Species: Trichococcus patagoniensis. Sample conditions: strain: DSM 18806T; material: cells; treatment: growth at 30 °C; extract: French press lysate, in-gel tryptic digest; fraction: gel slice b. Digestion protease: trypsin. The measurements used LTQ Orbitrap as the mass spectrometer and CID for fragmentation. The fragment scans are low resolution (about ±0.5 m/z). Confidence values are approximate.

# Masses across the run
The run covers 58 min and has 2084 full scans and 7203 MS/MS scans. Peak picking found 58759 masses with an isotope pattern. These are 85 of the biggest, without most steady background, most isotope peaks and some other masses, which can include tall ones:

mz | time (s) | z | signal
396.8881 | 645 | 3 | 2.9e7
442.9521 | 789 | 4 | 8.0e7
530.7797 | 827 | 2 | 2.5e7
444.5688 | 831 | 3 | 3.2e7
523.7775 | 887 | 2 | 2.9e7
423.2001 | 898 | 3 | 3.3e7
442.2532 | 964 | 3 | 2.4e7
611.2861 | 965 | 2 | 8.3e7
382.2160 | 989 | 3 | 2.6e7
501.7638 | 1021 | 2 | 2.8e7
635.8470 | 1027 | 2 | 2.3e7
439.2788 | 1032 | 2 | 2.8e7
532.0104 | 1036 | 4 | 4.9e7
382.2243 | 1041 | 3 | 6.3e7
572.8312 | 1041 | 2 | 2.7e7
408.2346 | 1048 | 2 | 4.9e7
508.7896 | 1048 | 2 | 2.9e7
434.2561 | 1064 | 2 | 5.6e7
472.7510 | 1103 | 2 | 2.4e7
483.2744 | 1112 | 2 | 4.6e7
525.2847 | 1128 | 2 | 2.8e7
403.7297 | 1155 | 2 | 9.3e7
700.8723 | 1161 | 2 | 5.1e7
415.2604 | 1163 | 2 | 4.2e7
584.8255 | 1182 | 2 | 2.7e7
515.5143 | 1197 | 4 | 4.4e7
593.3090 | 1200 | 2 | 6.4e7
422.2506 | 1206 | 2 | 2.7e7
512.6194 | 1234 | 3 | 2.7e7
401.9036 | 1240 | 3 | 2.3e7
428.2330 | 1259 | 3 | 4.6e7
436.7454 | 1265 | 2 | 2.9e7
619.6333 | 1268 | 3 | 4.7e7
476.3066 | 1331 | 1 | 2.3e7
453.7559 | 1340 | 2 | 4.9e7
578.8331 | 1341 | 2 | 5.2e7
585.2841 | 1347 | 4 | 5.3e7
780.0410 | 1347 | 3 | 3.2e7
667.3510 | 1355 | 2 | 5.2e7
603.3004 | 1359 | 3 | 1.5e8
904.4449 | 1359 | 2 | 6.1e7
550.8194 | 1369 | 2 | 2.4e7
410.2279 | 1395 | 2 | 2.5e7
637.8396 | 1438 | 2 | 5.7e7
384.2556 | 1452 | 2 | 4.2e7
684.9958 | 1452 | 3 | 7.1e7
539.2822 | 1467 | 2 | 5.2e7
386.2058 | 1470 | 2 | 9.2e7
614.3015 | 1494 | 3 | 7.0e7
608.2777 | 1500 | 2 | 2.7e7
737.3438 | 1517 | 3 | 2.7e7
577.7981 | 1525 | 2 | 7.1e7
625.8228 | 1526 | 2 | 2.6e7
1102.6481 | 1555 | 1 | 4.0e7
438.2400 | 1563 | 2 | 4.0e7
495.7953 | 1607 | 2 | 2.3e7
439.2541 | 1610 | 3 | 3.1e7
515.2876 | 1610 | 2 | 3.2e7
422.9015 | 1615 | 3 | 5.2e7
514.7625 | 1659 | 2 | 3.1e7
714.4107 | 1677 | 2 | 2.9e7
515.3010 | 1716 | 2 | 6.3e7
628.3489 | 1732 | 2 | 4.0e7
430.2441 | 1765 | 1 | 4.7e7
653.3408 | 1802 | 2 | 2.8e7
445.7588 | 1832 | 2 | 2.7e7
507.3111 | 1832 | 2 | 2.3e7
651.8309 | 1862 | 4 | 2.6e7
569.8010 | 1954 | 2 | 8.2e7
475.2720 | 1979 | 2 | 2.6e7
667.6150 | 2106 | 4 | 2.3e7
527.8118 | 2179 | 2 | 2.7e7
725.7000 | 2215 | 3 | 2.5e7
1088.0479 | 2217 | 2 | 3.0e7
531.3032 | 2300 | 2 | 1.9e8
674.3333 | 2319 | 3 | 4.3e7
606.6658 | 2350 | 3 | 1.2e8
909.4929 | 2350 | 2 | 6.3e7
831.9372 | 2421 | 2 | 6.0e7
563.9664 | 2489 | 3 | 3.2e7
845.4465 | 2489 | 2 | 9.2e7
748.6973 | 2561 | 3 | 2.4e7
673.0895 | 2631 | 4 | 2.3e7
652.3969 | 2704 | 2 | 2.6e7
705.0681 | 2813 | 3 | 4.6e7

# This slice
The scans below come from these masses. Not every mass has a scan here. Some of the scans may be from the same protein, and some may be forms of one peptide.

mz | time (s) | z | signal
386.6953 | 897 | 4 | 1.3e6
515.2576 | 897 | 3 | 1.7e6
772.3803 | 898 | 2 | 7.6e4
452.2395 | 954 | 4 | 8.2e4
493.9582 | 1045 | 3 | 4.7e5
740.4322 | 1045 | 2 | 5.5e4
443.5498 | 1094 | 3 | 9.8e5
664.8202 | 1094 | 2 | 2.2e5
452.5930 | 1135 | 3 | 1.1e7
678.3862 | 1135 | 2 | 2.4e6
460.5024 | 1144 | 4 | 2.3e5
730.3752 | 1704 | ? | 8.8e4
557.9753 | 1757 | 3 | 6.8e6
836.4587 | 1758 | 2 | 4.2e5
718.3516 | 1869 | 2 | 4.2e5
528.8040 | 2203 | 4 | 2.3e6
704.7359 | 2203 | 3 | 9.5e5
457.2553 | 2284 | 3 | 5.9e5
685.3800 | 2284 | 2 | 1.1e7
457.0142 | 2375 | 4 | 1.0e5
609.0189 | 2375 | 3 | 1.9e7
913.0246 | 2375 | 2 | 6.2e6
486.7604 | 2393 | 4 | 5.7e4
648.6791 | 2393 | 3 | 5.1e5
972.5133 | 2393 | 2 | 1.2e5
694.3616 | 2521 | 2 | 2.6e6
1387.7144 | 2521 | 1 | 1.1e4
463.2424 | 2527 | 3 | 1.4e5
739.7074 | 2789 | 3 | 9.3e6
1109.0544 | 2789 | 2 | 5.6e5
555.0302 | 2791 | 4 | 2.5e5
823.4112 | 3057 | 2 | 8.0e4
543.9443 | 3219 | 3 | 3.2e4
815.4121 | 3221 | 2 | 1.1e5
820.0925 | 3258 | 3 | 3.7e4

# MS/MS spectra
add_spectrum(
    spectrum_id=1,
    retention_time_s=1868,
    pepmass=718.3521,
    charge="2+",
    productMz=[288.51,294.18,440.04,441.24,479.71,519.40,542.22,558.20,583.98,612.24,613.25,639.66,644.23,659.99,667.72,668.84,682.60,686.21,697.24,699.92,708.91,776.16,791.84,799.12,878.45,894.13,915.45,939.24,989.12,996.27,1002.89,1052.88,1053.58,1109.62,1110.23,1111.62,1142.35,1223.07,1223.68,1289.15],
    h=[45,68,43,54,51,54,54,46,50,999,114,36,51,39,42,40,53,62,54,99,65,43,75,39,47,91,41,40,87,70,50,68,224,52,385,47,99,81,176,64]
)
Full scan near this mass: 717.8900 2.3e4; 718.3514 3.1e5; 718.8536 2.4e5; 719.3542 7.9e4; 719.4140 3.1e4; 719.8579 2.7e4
Match: VLIGGGM[+31.9898]AYTFM[+15.9949]K (0.90)
Annotated peaks: 294.18 y2+ | 440.04 b5+ | 441.24 y3+ | 542.22 y4+ | 612.24 y11++ | 776.16 y6+ | 894.13 b9+ | 939.24 y7+ | 996.27 y8+ | 1053.58 y9+ | 1110.23 y10+ | 1142.35 b11+ | 1223.68 y11+

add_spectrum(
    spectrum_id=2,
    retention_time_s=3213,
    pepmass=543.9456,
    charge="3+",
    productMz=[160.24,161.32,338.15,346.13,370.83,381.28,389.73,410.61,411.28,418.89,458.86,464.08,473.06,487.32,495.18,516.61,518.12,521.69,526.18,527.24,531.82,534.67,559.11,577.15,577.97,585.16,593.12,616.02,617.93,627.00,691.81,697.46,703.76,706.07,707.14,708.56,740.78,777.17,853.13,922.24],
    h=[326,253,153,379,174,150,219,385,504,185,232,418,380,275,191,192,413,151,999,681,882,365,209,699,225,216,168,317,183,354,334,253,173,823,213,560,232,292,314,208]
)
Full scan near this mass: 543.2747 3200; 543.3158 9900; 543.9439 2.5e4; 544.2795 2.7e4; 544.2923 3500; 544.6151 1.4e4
Match: MSYPNLFSIISETK (0.90)
Annotated peaks: 464.08 y4+ | 518.12 b9-H2O++ | 559.11 y5-H2O+ | 577.15 y5+ | 577.97 y5+ M+1 | 593.12 b5+ | 627.00 b11++ | 691.81 b12++ | 706.07 b6+ or y12++ | 740.78 y13-H2O++ | 777.17 y7+ | 853.13 b7+ | 922.24 b8-H2O+

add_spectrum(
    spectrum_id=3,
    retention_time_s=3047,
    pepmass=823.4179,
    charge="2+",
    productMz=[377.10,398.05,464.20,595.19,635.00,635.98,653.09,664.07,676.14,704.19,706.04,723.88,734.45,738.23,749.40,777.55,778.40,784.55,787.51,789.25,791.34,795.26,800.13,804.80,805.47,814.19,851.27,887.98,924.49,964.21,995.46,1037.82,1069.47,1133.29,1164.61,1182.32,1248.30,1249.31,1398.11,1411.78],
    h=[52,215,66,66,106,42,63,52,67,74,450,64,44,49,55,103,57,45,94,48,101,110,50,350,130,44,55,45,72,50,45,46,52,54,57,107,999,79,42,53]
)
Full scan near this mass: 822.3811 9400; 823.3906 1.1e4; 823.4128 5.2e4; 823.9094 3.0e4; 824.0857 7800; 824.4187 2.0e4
Match: M[+15.9949]SYPNLFSIISETK (0.99)
Annotated peaks: 377.10 y3+ | 398.05 b3+ | 464.20 y4+ | 704.19 b6-H2O+ | 706.04 y12++ | 777.55 y7+ | 778.40 y7+ M+1 | 851.27 b7-H2O+ | 924.49 y8+ | 1069.47 b9+ | 1164.61 b10-H2O+ | 1182.32 b10+ | 1248.30 y11+ | 1249.31 y11+ M+1 | 1411.78 y12+

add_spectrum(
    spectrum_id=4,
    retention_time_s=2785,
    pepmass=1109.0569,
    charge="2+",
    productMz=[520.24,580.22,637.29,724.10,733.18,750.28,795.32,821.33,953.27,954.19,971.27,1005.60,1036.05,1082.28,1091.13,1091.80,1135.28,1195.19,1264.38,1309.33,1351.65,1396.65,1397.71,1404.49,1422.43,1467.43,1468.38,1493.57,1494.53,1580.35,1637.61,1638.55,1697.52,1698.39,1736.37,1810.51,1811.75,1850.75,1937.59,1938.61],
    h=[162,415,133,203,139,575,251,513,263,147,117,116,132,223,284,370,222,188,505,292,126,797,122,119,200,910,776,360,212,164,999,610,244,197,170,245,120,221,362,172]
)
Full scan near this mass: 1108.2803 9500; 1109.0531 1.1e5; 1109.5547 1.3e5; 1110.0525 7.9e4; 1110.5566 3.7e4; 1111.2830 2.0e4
Match: AHASNVGIASNLESAAGFLMEK (0.99)
Annotated peaks: 520.24 y4+ | 580.22 b6+ | 637.29 b7+ | 724.10 y6+ | 733.18 b8-NH3+ | 750.28 b8+ | 795.32 y7+ | 821.33 b9+ | 953.27 y9+ | 954.19 y9+ M+1 | 971.27 b20++ | 1036.05 b21++ | 1082.28 y10+ | 1135.28 b12+ | 1195.19 y11+ | 1264.38 b13+ | 1309.33 y12+ | 1351.65 b14+ | 1396.65 y13+ | 1397.71 y13+ M+1 | 1404.49 b15-H2O+ | 1422.43 b15+ | 1467.43 y14+ | 1468.38 y14+ M+1 | 1493.57 b16+ | 1494.53 b16+ M+1 | 1580.35 y15+ | 1637.61 y16+ | 1638.55 y16+ M+1 | 1697.52 b18+ | 1698.39 b18+ M+1 | 1810.51 b19+ | 1850.75 y18+ | 1937.59 y19+ | 1938.61 y19+ M+1

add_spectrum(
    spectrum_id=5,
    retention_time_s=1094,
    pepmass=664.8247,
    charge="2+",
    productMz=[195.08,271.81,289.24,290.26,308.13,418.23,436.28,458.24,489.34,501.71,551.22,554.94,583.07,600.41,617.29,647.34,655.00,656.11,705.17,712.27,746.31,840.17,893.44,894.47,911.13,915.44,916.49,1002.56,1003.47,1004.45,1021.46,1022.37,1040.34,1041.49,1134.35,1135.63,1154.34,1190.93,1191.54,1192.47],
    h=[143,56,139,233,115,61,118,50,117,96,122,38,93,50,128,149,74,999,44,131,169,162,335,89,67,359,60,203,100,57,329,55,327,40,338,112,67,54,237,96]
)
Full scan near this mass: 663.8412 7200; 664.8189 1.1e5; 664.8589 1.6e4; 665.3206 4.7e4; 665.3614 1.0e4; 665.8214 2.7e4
Match: HGLQFEQAENR (0.99)
Annotated peaks: 195.08 b2+ | 289.24 y2+ | 290.26 b3-H2O+ | 308.13 b3+ | 436.28 b4+ | 489.34 y4+ | 583.07 b5+ | 600.41 y5-NH3+ | 617.29 y5+ | 656.11 parent-H2O++ | 712.27 b6+ | 746.31 y6+ | 840.17 b7+ | 893.44 y7+ | 1021.46 y8+ | 1040.34 b9+ | 1041.49 b9+ M+1 | 1134.35 y9+ | 1154.34 b10+ | 1191.54 y10+ | 1192.47 y10+ M+1

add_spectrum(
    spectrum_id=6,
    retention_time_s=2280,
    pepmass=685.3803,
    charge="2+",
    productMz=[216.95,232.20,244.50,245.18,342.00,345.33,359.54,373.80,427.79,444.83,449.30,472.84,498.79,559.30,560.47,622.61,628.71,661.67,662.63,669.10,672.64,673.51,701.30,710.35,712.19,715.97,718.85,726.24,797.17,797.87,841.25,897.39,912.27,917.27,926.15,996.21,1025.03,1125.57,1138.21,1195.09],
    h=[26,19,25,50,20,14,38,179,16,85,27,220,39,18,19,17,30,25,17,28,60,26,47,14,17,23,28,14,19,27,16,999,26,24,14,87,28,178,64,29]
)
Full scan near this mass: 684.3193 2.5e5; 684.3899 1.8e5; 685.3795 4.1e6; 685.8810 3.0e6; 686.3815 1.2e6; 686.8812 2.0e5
Match: IMEVPVGDALIGR (0.99)
Annotated peaks: 216.95 a2+ | 245.18 b2+ | 342.00 y7-H2O++ | 373.80 b3+ | 444.83 a4+ | 449.30 y9++ | 472.84 b4+ | 498.79 y10++ | 628.71 y12++ | 669.10 b6+ | 701.30 y7+ | 726.24 b7+ | 841.25 b8+ | 897.39 y9+ | 912.27 b9+ | 996.21 y10+ | 1125.57 y11+

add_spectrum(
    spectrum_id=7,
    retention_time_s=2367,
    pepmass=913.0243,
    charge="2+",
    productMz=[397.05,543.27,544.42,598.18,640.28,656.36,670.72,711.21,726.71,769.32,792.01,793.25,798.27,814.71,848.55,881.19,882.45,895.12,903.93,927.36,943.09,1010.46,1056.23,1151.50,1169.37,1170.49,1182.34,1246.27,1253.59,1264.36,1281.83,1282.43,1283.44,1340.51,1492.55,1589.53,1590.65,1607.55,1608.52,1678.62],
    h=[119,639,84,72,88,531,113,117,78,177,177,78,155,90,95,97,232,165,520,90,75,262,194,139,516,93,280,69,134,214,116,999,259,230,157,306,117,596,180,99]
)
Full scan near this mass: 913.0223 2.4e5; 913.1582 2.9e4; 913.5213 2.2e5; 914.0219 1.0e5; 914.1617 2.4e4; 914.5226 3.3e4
Match: ELLESAGDKLILPIDAK (0.99)
Annotated peaks: 543.27 y5+ | 544.42 y5+ M+1 | 656.36 y6+ | 670.72 y13++ | 769.32 y7+ | 792.01 y15++ | 848.55 y16++ | 882.45 y8+ | 903.93 parent-H2O++ | 943.09 b9+ | 1010.46 y9+ | 1056.23 b10+ | 1151.50 b11-H2O+ | 1169.37 b11+ | 1170.49 b11+ M+1 | 1182.34 y11+ | 1253.59 y12+ | 1264.36 b12-H2O+ | 1282.43 b12+ | 1283.44 b12+ M+1 | 1340.51 y13+ | 1492.55 b14+ | 1589.53 b15-H2O+ | 1607.55 b15+ | 1608.52 b15+ M+1 | 1678.62 b16+

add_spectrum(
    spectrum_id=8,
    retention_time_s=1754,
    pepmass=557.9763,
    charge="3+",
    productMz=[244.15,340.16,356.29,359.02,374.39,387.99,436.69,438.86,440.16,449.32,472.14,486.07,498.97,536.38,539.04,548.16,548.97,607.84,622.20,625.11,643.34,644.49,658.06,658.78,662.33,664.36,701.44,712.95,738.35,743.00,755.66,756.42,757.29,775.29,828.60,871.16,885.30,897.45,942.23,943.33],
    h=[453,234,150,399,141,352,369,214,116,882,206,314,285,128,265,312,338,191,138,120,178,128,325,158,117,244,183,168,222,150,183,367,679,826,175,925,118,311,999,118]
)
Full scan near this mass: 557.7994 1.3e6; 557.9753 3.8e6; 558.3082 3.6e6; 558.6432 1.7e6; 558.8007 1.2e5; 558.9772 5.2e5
Compared with scan 6, the neutral mass is about 302.16 Da heavier. Shared peaks include that scan's y7+, y9+, y9++ and y10++. Shifted by that mass: that scan's b4+ to 775.29 (b7+ here).
Match: TGKIM[+15.9949]EVPVGDALIGR (0.99)
Annotated peaks: 436.69 b8++ | 440.16 y4-H2O+ or y9-H2O++ | 449.32 y9++ | 486.07 b9++ | 498.97 y10++ | 607.84 b12++ | 664.36 b13++ | 701.44 y7+ | 757.29 y14++ or b7-H2O+ | 775.29 b7+ | 897.45 y9+

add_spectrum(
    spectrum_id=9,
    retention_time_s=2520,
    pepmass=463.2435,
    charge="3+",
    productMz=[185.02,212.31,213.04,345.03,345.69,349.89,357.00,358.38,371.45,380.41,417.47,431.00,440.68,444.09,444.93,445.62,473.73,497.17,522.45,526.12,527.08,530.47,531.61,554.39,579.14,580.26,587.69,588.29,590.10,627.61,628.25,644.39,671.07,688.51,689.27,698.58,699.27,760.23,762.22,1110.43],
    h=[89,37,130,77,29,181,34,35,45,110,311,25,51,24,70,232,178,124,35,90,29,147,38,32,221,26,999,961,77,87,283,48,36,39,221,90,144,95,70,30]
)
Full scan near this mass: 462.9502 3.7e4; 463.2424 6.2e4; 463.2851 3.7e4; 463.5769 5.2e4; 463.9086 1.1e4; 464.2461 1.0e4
Match: VLIGGGMAYTFMK (0.99)
Annotated peaks: 185.02 a2+ | 213.04 b2+ | 345.03 y5++ | 349.89 b8++ | 380.41 y6++ | 473.73 b10-H2O++ or b10-NH3++ | 497.17 b6+ | 526.12 y4+ | 527.08 y4+ M+1 | 579.14 y11-H2O++ | 588.29 y11++ | 628.25 b7+ | 689.27 y5+ | 699.27 b8+ | 760.23 y6+ | 1110.43 b11+

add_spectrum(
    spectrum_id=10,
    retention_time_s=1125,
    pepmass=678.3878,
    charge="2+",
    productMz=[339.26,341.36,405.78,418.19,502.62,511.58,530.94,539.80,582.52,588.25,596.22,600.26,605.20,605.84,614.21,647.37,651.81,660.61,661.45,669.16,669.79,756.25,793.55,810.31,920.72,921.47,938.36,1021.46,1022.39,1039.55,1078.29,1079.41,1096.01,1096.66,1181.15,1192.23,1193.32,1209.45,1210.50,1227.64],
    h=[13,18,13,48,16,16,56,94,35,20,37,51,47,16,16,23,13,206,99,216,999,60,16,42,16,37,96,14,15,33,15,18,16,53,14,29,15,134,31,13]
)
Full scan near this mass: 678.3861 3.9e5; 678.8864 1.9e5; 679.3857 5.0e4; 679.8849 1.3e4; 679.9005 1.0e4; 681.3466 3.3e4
Match: QSVREPLQTGLK (0.99)
Annotated peaks: 418.19 y4+ | 539.80 b10-H2O++ | 600.26 b5+ | 669.16 parent-H2O++ | 756.25 y7+ | 810.31 b7+ | 921.47 b8-NH3+ | 938.36 b8+ | 1039.55 b9+ | 1096.66 b10+ | 1209.45 b11+

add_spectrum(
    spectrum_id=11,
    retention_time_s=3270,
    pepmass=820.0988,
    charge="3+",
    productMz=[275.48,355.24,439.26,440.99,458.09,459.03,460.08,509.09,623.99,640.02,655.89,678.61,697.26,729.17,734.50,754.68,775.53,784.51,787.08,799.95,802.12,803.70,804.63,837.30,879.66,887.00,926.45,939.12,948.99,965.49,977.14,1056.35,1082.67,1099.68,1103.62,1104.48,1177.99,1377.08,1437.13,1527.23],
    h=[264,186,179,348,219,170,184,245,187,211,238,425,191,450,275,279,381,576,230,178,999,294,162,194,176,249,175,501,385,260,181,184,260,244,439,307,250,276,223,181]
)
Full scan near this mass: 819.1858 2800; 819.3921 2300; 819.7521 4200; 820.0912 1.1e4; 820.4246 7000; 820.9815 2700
Match: unassigned

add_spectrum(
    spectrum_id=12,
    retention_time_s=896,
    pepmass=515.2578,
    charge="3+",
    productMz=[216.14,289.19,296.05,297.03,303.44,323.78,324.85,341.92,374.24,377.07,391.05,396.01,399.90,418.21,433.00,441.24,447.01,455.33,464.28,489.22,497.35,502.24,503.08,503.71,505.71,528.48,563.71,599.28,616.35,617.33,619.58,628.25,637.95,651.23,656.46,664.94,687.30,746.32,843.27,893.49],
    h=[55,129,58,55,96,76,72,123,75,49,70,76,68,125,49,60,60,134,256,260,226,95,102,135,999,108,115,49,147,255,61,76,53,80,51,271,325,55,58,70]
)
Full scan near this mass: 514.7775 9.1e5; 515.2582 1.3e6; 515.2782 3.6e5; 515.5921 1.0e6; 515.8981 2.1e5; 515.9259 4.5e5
Relative to scan 5, this peptide measures about 215.12 Da heavier. The peaks in common include scan 5's y2+, y4+, y5+, y6+ and y7+. Shifted by that mass: that scan's b4+ to 651.23 (b6+ here).
Match: SKHGLQFEQAENR (0.99)
Annotated peaks: 216.14 b2+ | 289.19 y2+ | 399.90 b7++ | 418.21 y3+ | 455.33 b8-H2O++ | 464.28 b8++ | 489.22 y4+ | 502.24 y8-H2O++ | 528.48 b9++ | 563.71 b10++ | 599.28 y5-H2O+ | 617.33 y5+ | 628.25 b11++ | 651.23 b6+ | 664.94 y11++ | 746.32 y6+ | 893.49 y7+

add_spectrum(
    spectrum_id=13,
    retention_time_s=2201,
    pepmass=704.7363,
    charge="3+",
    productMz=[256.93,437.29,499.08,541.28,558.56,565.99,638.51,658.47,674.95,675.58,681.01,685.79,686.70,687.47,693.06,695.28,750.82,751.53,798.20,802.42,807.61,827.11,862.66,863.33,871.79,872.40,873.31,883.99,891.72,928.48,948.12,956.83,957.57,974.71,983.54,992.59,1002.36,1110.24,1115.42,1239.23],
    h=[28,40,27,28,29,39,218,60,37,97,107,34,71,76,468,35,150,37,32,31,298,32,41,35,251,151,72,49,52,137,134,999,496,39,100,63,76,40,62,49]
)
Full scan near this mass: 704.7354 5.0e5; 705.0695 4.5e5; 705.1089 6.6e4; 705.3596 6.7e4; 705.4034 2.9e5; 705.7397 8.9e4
Match: AQGLEIGKSLLEADKVELAK (0.99)
Annotated peaks: 256.93 b3+ | 437.29 y8++ | 541.28 y5-H2O+ | 638.51 y18+++ | 658.47 y12++ | 681.01 y19+++ | 750.82 y14++ | 802.42 y7+ | 807.61 y15++ | 827.11 b16++ | 871.79 y16++ | 928.48 y17++ | 948.12 b18++ or y18-H2O++ | 956.83 y18++ | 983.54 b19++ | 1002.36 y9+ | 1115.42 y10+

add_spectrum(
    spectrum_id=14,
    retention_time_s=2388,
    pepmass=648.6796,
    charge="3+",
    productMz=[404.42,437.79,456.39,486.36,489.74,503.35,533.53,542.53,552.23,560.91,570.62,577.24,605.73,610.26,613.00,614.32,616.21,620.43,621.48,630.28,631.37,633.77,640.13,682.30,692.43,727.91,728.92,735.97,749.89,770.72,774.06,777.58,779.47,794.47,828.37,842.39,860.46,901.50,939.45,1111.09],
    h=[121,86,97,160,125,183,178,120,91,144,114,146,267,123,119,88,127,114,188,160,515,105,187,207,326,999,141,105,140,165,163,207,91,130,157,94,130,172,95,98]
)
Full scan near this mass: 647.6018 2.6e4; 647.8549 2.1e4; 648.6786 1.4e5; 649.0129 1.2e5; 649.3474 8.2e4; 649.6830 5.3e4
Match: AAFTVAAIDLGAHPEYLGK (0.90)
Annotated peaks: 486.36 y9++ | 542.53 b12-H2O++ or y10++ | 614.32 b7-H2O+ | 692.43 y13++ | 727.91 y14++ | 777.58 y15++ | 828.37 y16++ | 860.46 b9+ | 901.50 y17++

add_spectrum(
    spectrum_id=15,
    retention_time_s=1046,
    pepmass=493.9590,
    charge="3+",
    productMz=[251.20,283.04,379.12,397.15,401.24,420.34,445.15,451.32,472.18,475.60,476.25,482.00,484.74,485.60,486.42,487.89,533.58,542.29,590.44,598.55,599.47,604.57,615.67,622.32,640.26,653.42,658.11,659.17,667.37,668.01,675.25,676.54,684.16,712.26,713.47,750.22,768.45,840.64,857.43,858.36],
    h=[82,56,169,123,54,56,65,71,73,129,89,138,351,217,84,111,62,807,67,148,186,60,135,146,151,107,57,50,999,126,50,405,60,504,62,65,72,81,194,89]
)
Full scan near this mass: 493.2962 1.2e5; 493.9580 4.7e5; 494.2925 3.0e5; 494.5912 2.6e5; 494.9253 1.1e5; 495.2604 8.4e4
Match: RTVEILKQDLHK (0.99)
Annotated peaks: 397.15 y3+ | 484.74 b8++ | 542.29 b9++ | 622.32 y5-H2O+ | 640.26 y5+ | 653.42 y11-H2O++ | 667.37 b11++ | 712.26 b6+ | 768.45 y6+ | 840.64 b7+

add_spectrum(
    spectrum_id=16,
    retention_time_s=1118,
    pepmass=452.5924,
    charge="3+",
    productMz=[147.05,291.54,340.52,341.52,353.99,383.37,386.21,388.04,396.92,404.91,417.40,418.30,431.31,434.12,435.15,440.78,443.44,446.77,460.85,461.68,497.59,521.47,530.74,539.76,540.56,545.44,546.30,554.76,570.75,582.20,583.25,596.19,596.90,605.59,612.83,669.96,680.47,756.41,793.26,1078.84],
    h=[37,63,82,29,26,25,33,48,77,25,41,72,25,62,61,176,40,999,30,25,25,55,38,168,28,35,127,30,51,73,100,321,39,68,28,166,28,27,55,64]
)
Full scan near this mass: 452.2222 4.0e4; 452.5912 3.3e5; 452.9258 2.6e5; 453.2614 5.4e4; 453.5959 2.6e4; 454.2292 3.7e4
Match: QSVREPLQTGLK (0.99)
Annotated peaks: 147.05 y1+ | 340.52 b6-H2O++ or b6-NH3++ | 418.30 y4+ | 446.77 parent-H2O+++ | 521.47 y9++ | 539.76 b10-H2O++ | 546.30 y5+ | 570.75 y10++ | 582.20 b5-H2O+ | 583.25 b5-NH3+ | 596.19 b11-H2O++ | 756.41 y7+

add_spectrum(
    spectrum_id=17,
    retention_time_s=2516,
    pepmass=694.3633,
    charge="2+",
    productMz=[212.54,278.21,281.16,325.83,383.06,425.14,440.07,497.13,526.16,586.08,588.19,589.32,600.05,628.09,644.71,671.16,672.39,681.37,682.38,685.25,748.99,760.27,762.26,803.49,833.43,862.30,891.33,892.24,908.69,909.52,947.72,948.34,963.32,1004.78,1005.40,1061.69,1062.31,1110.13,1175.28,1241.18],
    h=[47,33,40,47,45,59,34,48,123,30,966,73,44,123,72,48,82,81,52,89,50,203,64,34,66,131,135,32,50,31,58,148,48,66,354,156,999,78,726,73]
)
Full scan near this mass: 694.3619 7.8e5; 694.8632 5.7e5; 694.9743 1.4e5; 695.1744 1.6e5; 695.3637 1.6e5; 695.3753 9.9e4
Same neutral mass as scan 9, at another charge and at about the same time. Shared peaks include scan 9's b6+, b7+, y4+, y6+ and y11++.
Match: VLIGGGMAYTFMK (0.99)
Annotated peaks: 278.21 y2+ | 383.06 b4+ | 425.14 y3+ | 440.07 b5+ | 497.13 b6+ | 526.16 y4+ | 588.19 y11++ | 628.09 b7+ | 644.71 y12++ | 671.16 y5-H2O+ | 681.37 b8-H2O+ | 685.25 parent-H2O++ | 760.27 y6+ | 862.30 b9+ | 891.33 y7+ | 892.24 y7+ M+1 | 948.34 y8+ | 963.32 b10+ | 1005.40 y9+ | 1062.31 y10+ | 1175.28 y11+

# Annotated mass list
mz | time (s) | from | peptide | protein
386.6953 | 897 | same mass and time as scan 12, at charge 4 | SKHGLQFEQAENR | Ornithine carbamoyltransferase (A0A2T5IIQ2)
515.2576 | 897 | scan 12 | SKHGLQFEQAENR | Ornithine carbamoyltransferase (A0A2T5IIQ2)
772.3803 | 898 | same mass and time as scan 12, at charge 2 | SKHGLQFEQAENR | Ornithine carbamoyltransferase (A0A2T5IIQ2)
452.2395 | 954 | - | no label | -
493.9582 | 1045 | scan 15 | RTVEILKQDLHK | atpA
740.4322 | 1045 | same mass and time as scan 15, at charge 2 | RTVEILKQDLHK | atpA
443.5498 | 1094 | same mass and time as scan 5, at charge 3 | HGLQFEQAENR | Ornithine carbamoyltransferase (A0A2T5IIQ2)
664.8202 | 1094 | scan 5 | HGLQFEQAENR | Ornithine carbamoyltransferase (A0A2T5IIQ2)
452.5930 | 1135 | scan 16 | QSVREPLQTGLK | atpA
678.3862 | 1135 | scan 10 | QSVREPLQTGLK | atpA
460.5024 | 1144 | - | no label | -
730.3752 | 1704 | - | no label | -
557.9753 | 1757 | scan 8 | TGKIM[+15.9949]EVPVGDALIGR | atpA
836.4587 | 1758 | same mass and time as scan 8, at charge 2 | TGKIM[+15.9949]EVPVGDALIGR | atpA
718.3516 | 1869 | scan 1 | VLIGGGM[+31.9898]AYTFM[+15.9949]K | pgk
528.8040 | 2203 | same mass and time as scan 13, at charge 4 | AQGLEIGKSLLEADKVELAK | pgk
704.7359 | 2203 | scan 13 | AQGLEIGKSLLEADKVELAK | pgk
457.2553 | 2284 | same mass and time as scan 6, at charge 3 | IMEVPVGDALIGR | atpA
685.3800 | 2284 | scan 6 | IMEVPVGDALIGR | atpA
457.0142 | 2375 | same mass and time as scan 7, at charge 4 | ELLESAGDKLILPIDAK | pgk
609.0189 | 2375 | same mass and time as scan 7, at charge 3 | ELLESAGDKLILPIDAK | pgk
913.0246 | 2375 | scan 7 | ELLESAGDKLILPIDAK | pgk
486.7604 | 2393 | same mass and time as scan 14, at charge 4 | AAFTVAAIDLGAHPEYLGK | Ornithine carbamoyltransferase (A0A2T5IIQ2)
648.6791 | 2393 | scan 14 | AAFTVAAIDLGAHPEYLGK | Ornithine carbamoyltransferase (A0A2T5IIQ2)
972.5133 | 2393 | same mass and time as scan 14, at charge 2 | AAFTVAAIDLGAHPEYLGK | Ornithine carbamoyltransferase (A0A2T5IIQ2)
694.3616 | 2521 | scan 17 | VLIGGGMAYTFMK | pgk
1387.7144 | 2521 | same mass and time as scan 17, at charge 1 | VLIGGGMAYTFMK | pgk
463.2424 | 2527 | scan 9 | VLIGGGMAYTFMK | pgk
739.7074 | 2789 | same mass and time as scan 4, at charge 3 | AHASNVGIASNLESAAGFLMEK | pgk
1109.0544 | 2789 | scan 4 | AHASNVGIASNLESAAGFLMEK | pgk
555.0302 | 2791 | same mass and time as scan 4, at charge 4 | AHASNVGIASNLESAAGFLMEK | pgk
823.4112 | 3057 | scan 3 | M[+15.9949]SYPNLFSIISETK | atpA
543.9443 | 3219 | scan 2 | MSYPNLFSIISETK | atpA
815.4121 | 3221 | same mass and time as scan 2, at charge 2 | MSYPNLFSIISETK | atpA
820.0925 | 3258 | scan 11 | no label | -

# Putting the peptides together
- Scans 1, 4, 7, 9, 13 and 17: 4 peptides of Phosphoglycerate kinase (pgk, A0A2T5IN96). These scans cover residues 157-178 and 220-269 of its 396 residues.
- Scans 2, 3, 6, 8, 10, 15 and 16: 5 peptides of ATP synthase subunit alpha (atpA, A0A2T5IN56). These scans cover residues 91-106, 140-151, 415-426 and 466-479 of its 503 residues.
- Scans 5, 12 and 14: 3 peptides of Ornithine carbamoyltransferase (C8U37_11383, A0A2T5IIQ2). These scans cover residues 73-91 and 316-328 of its 348 residues.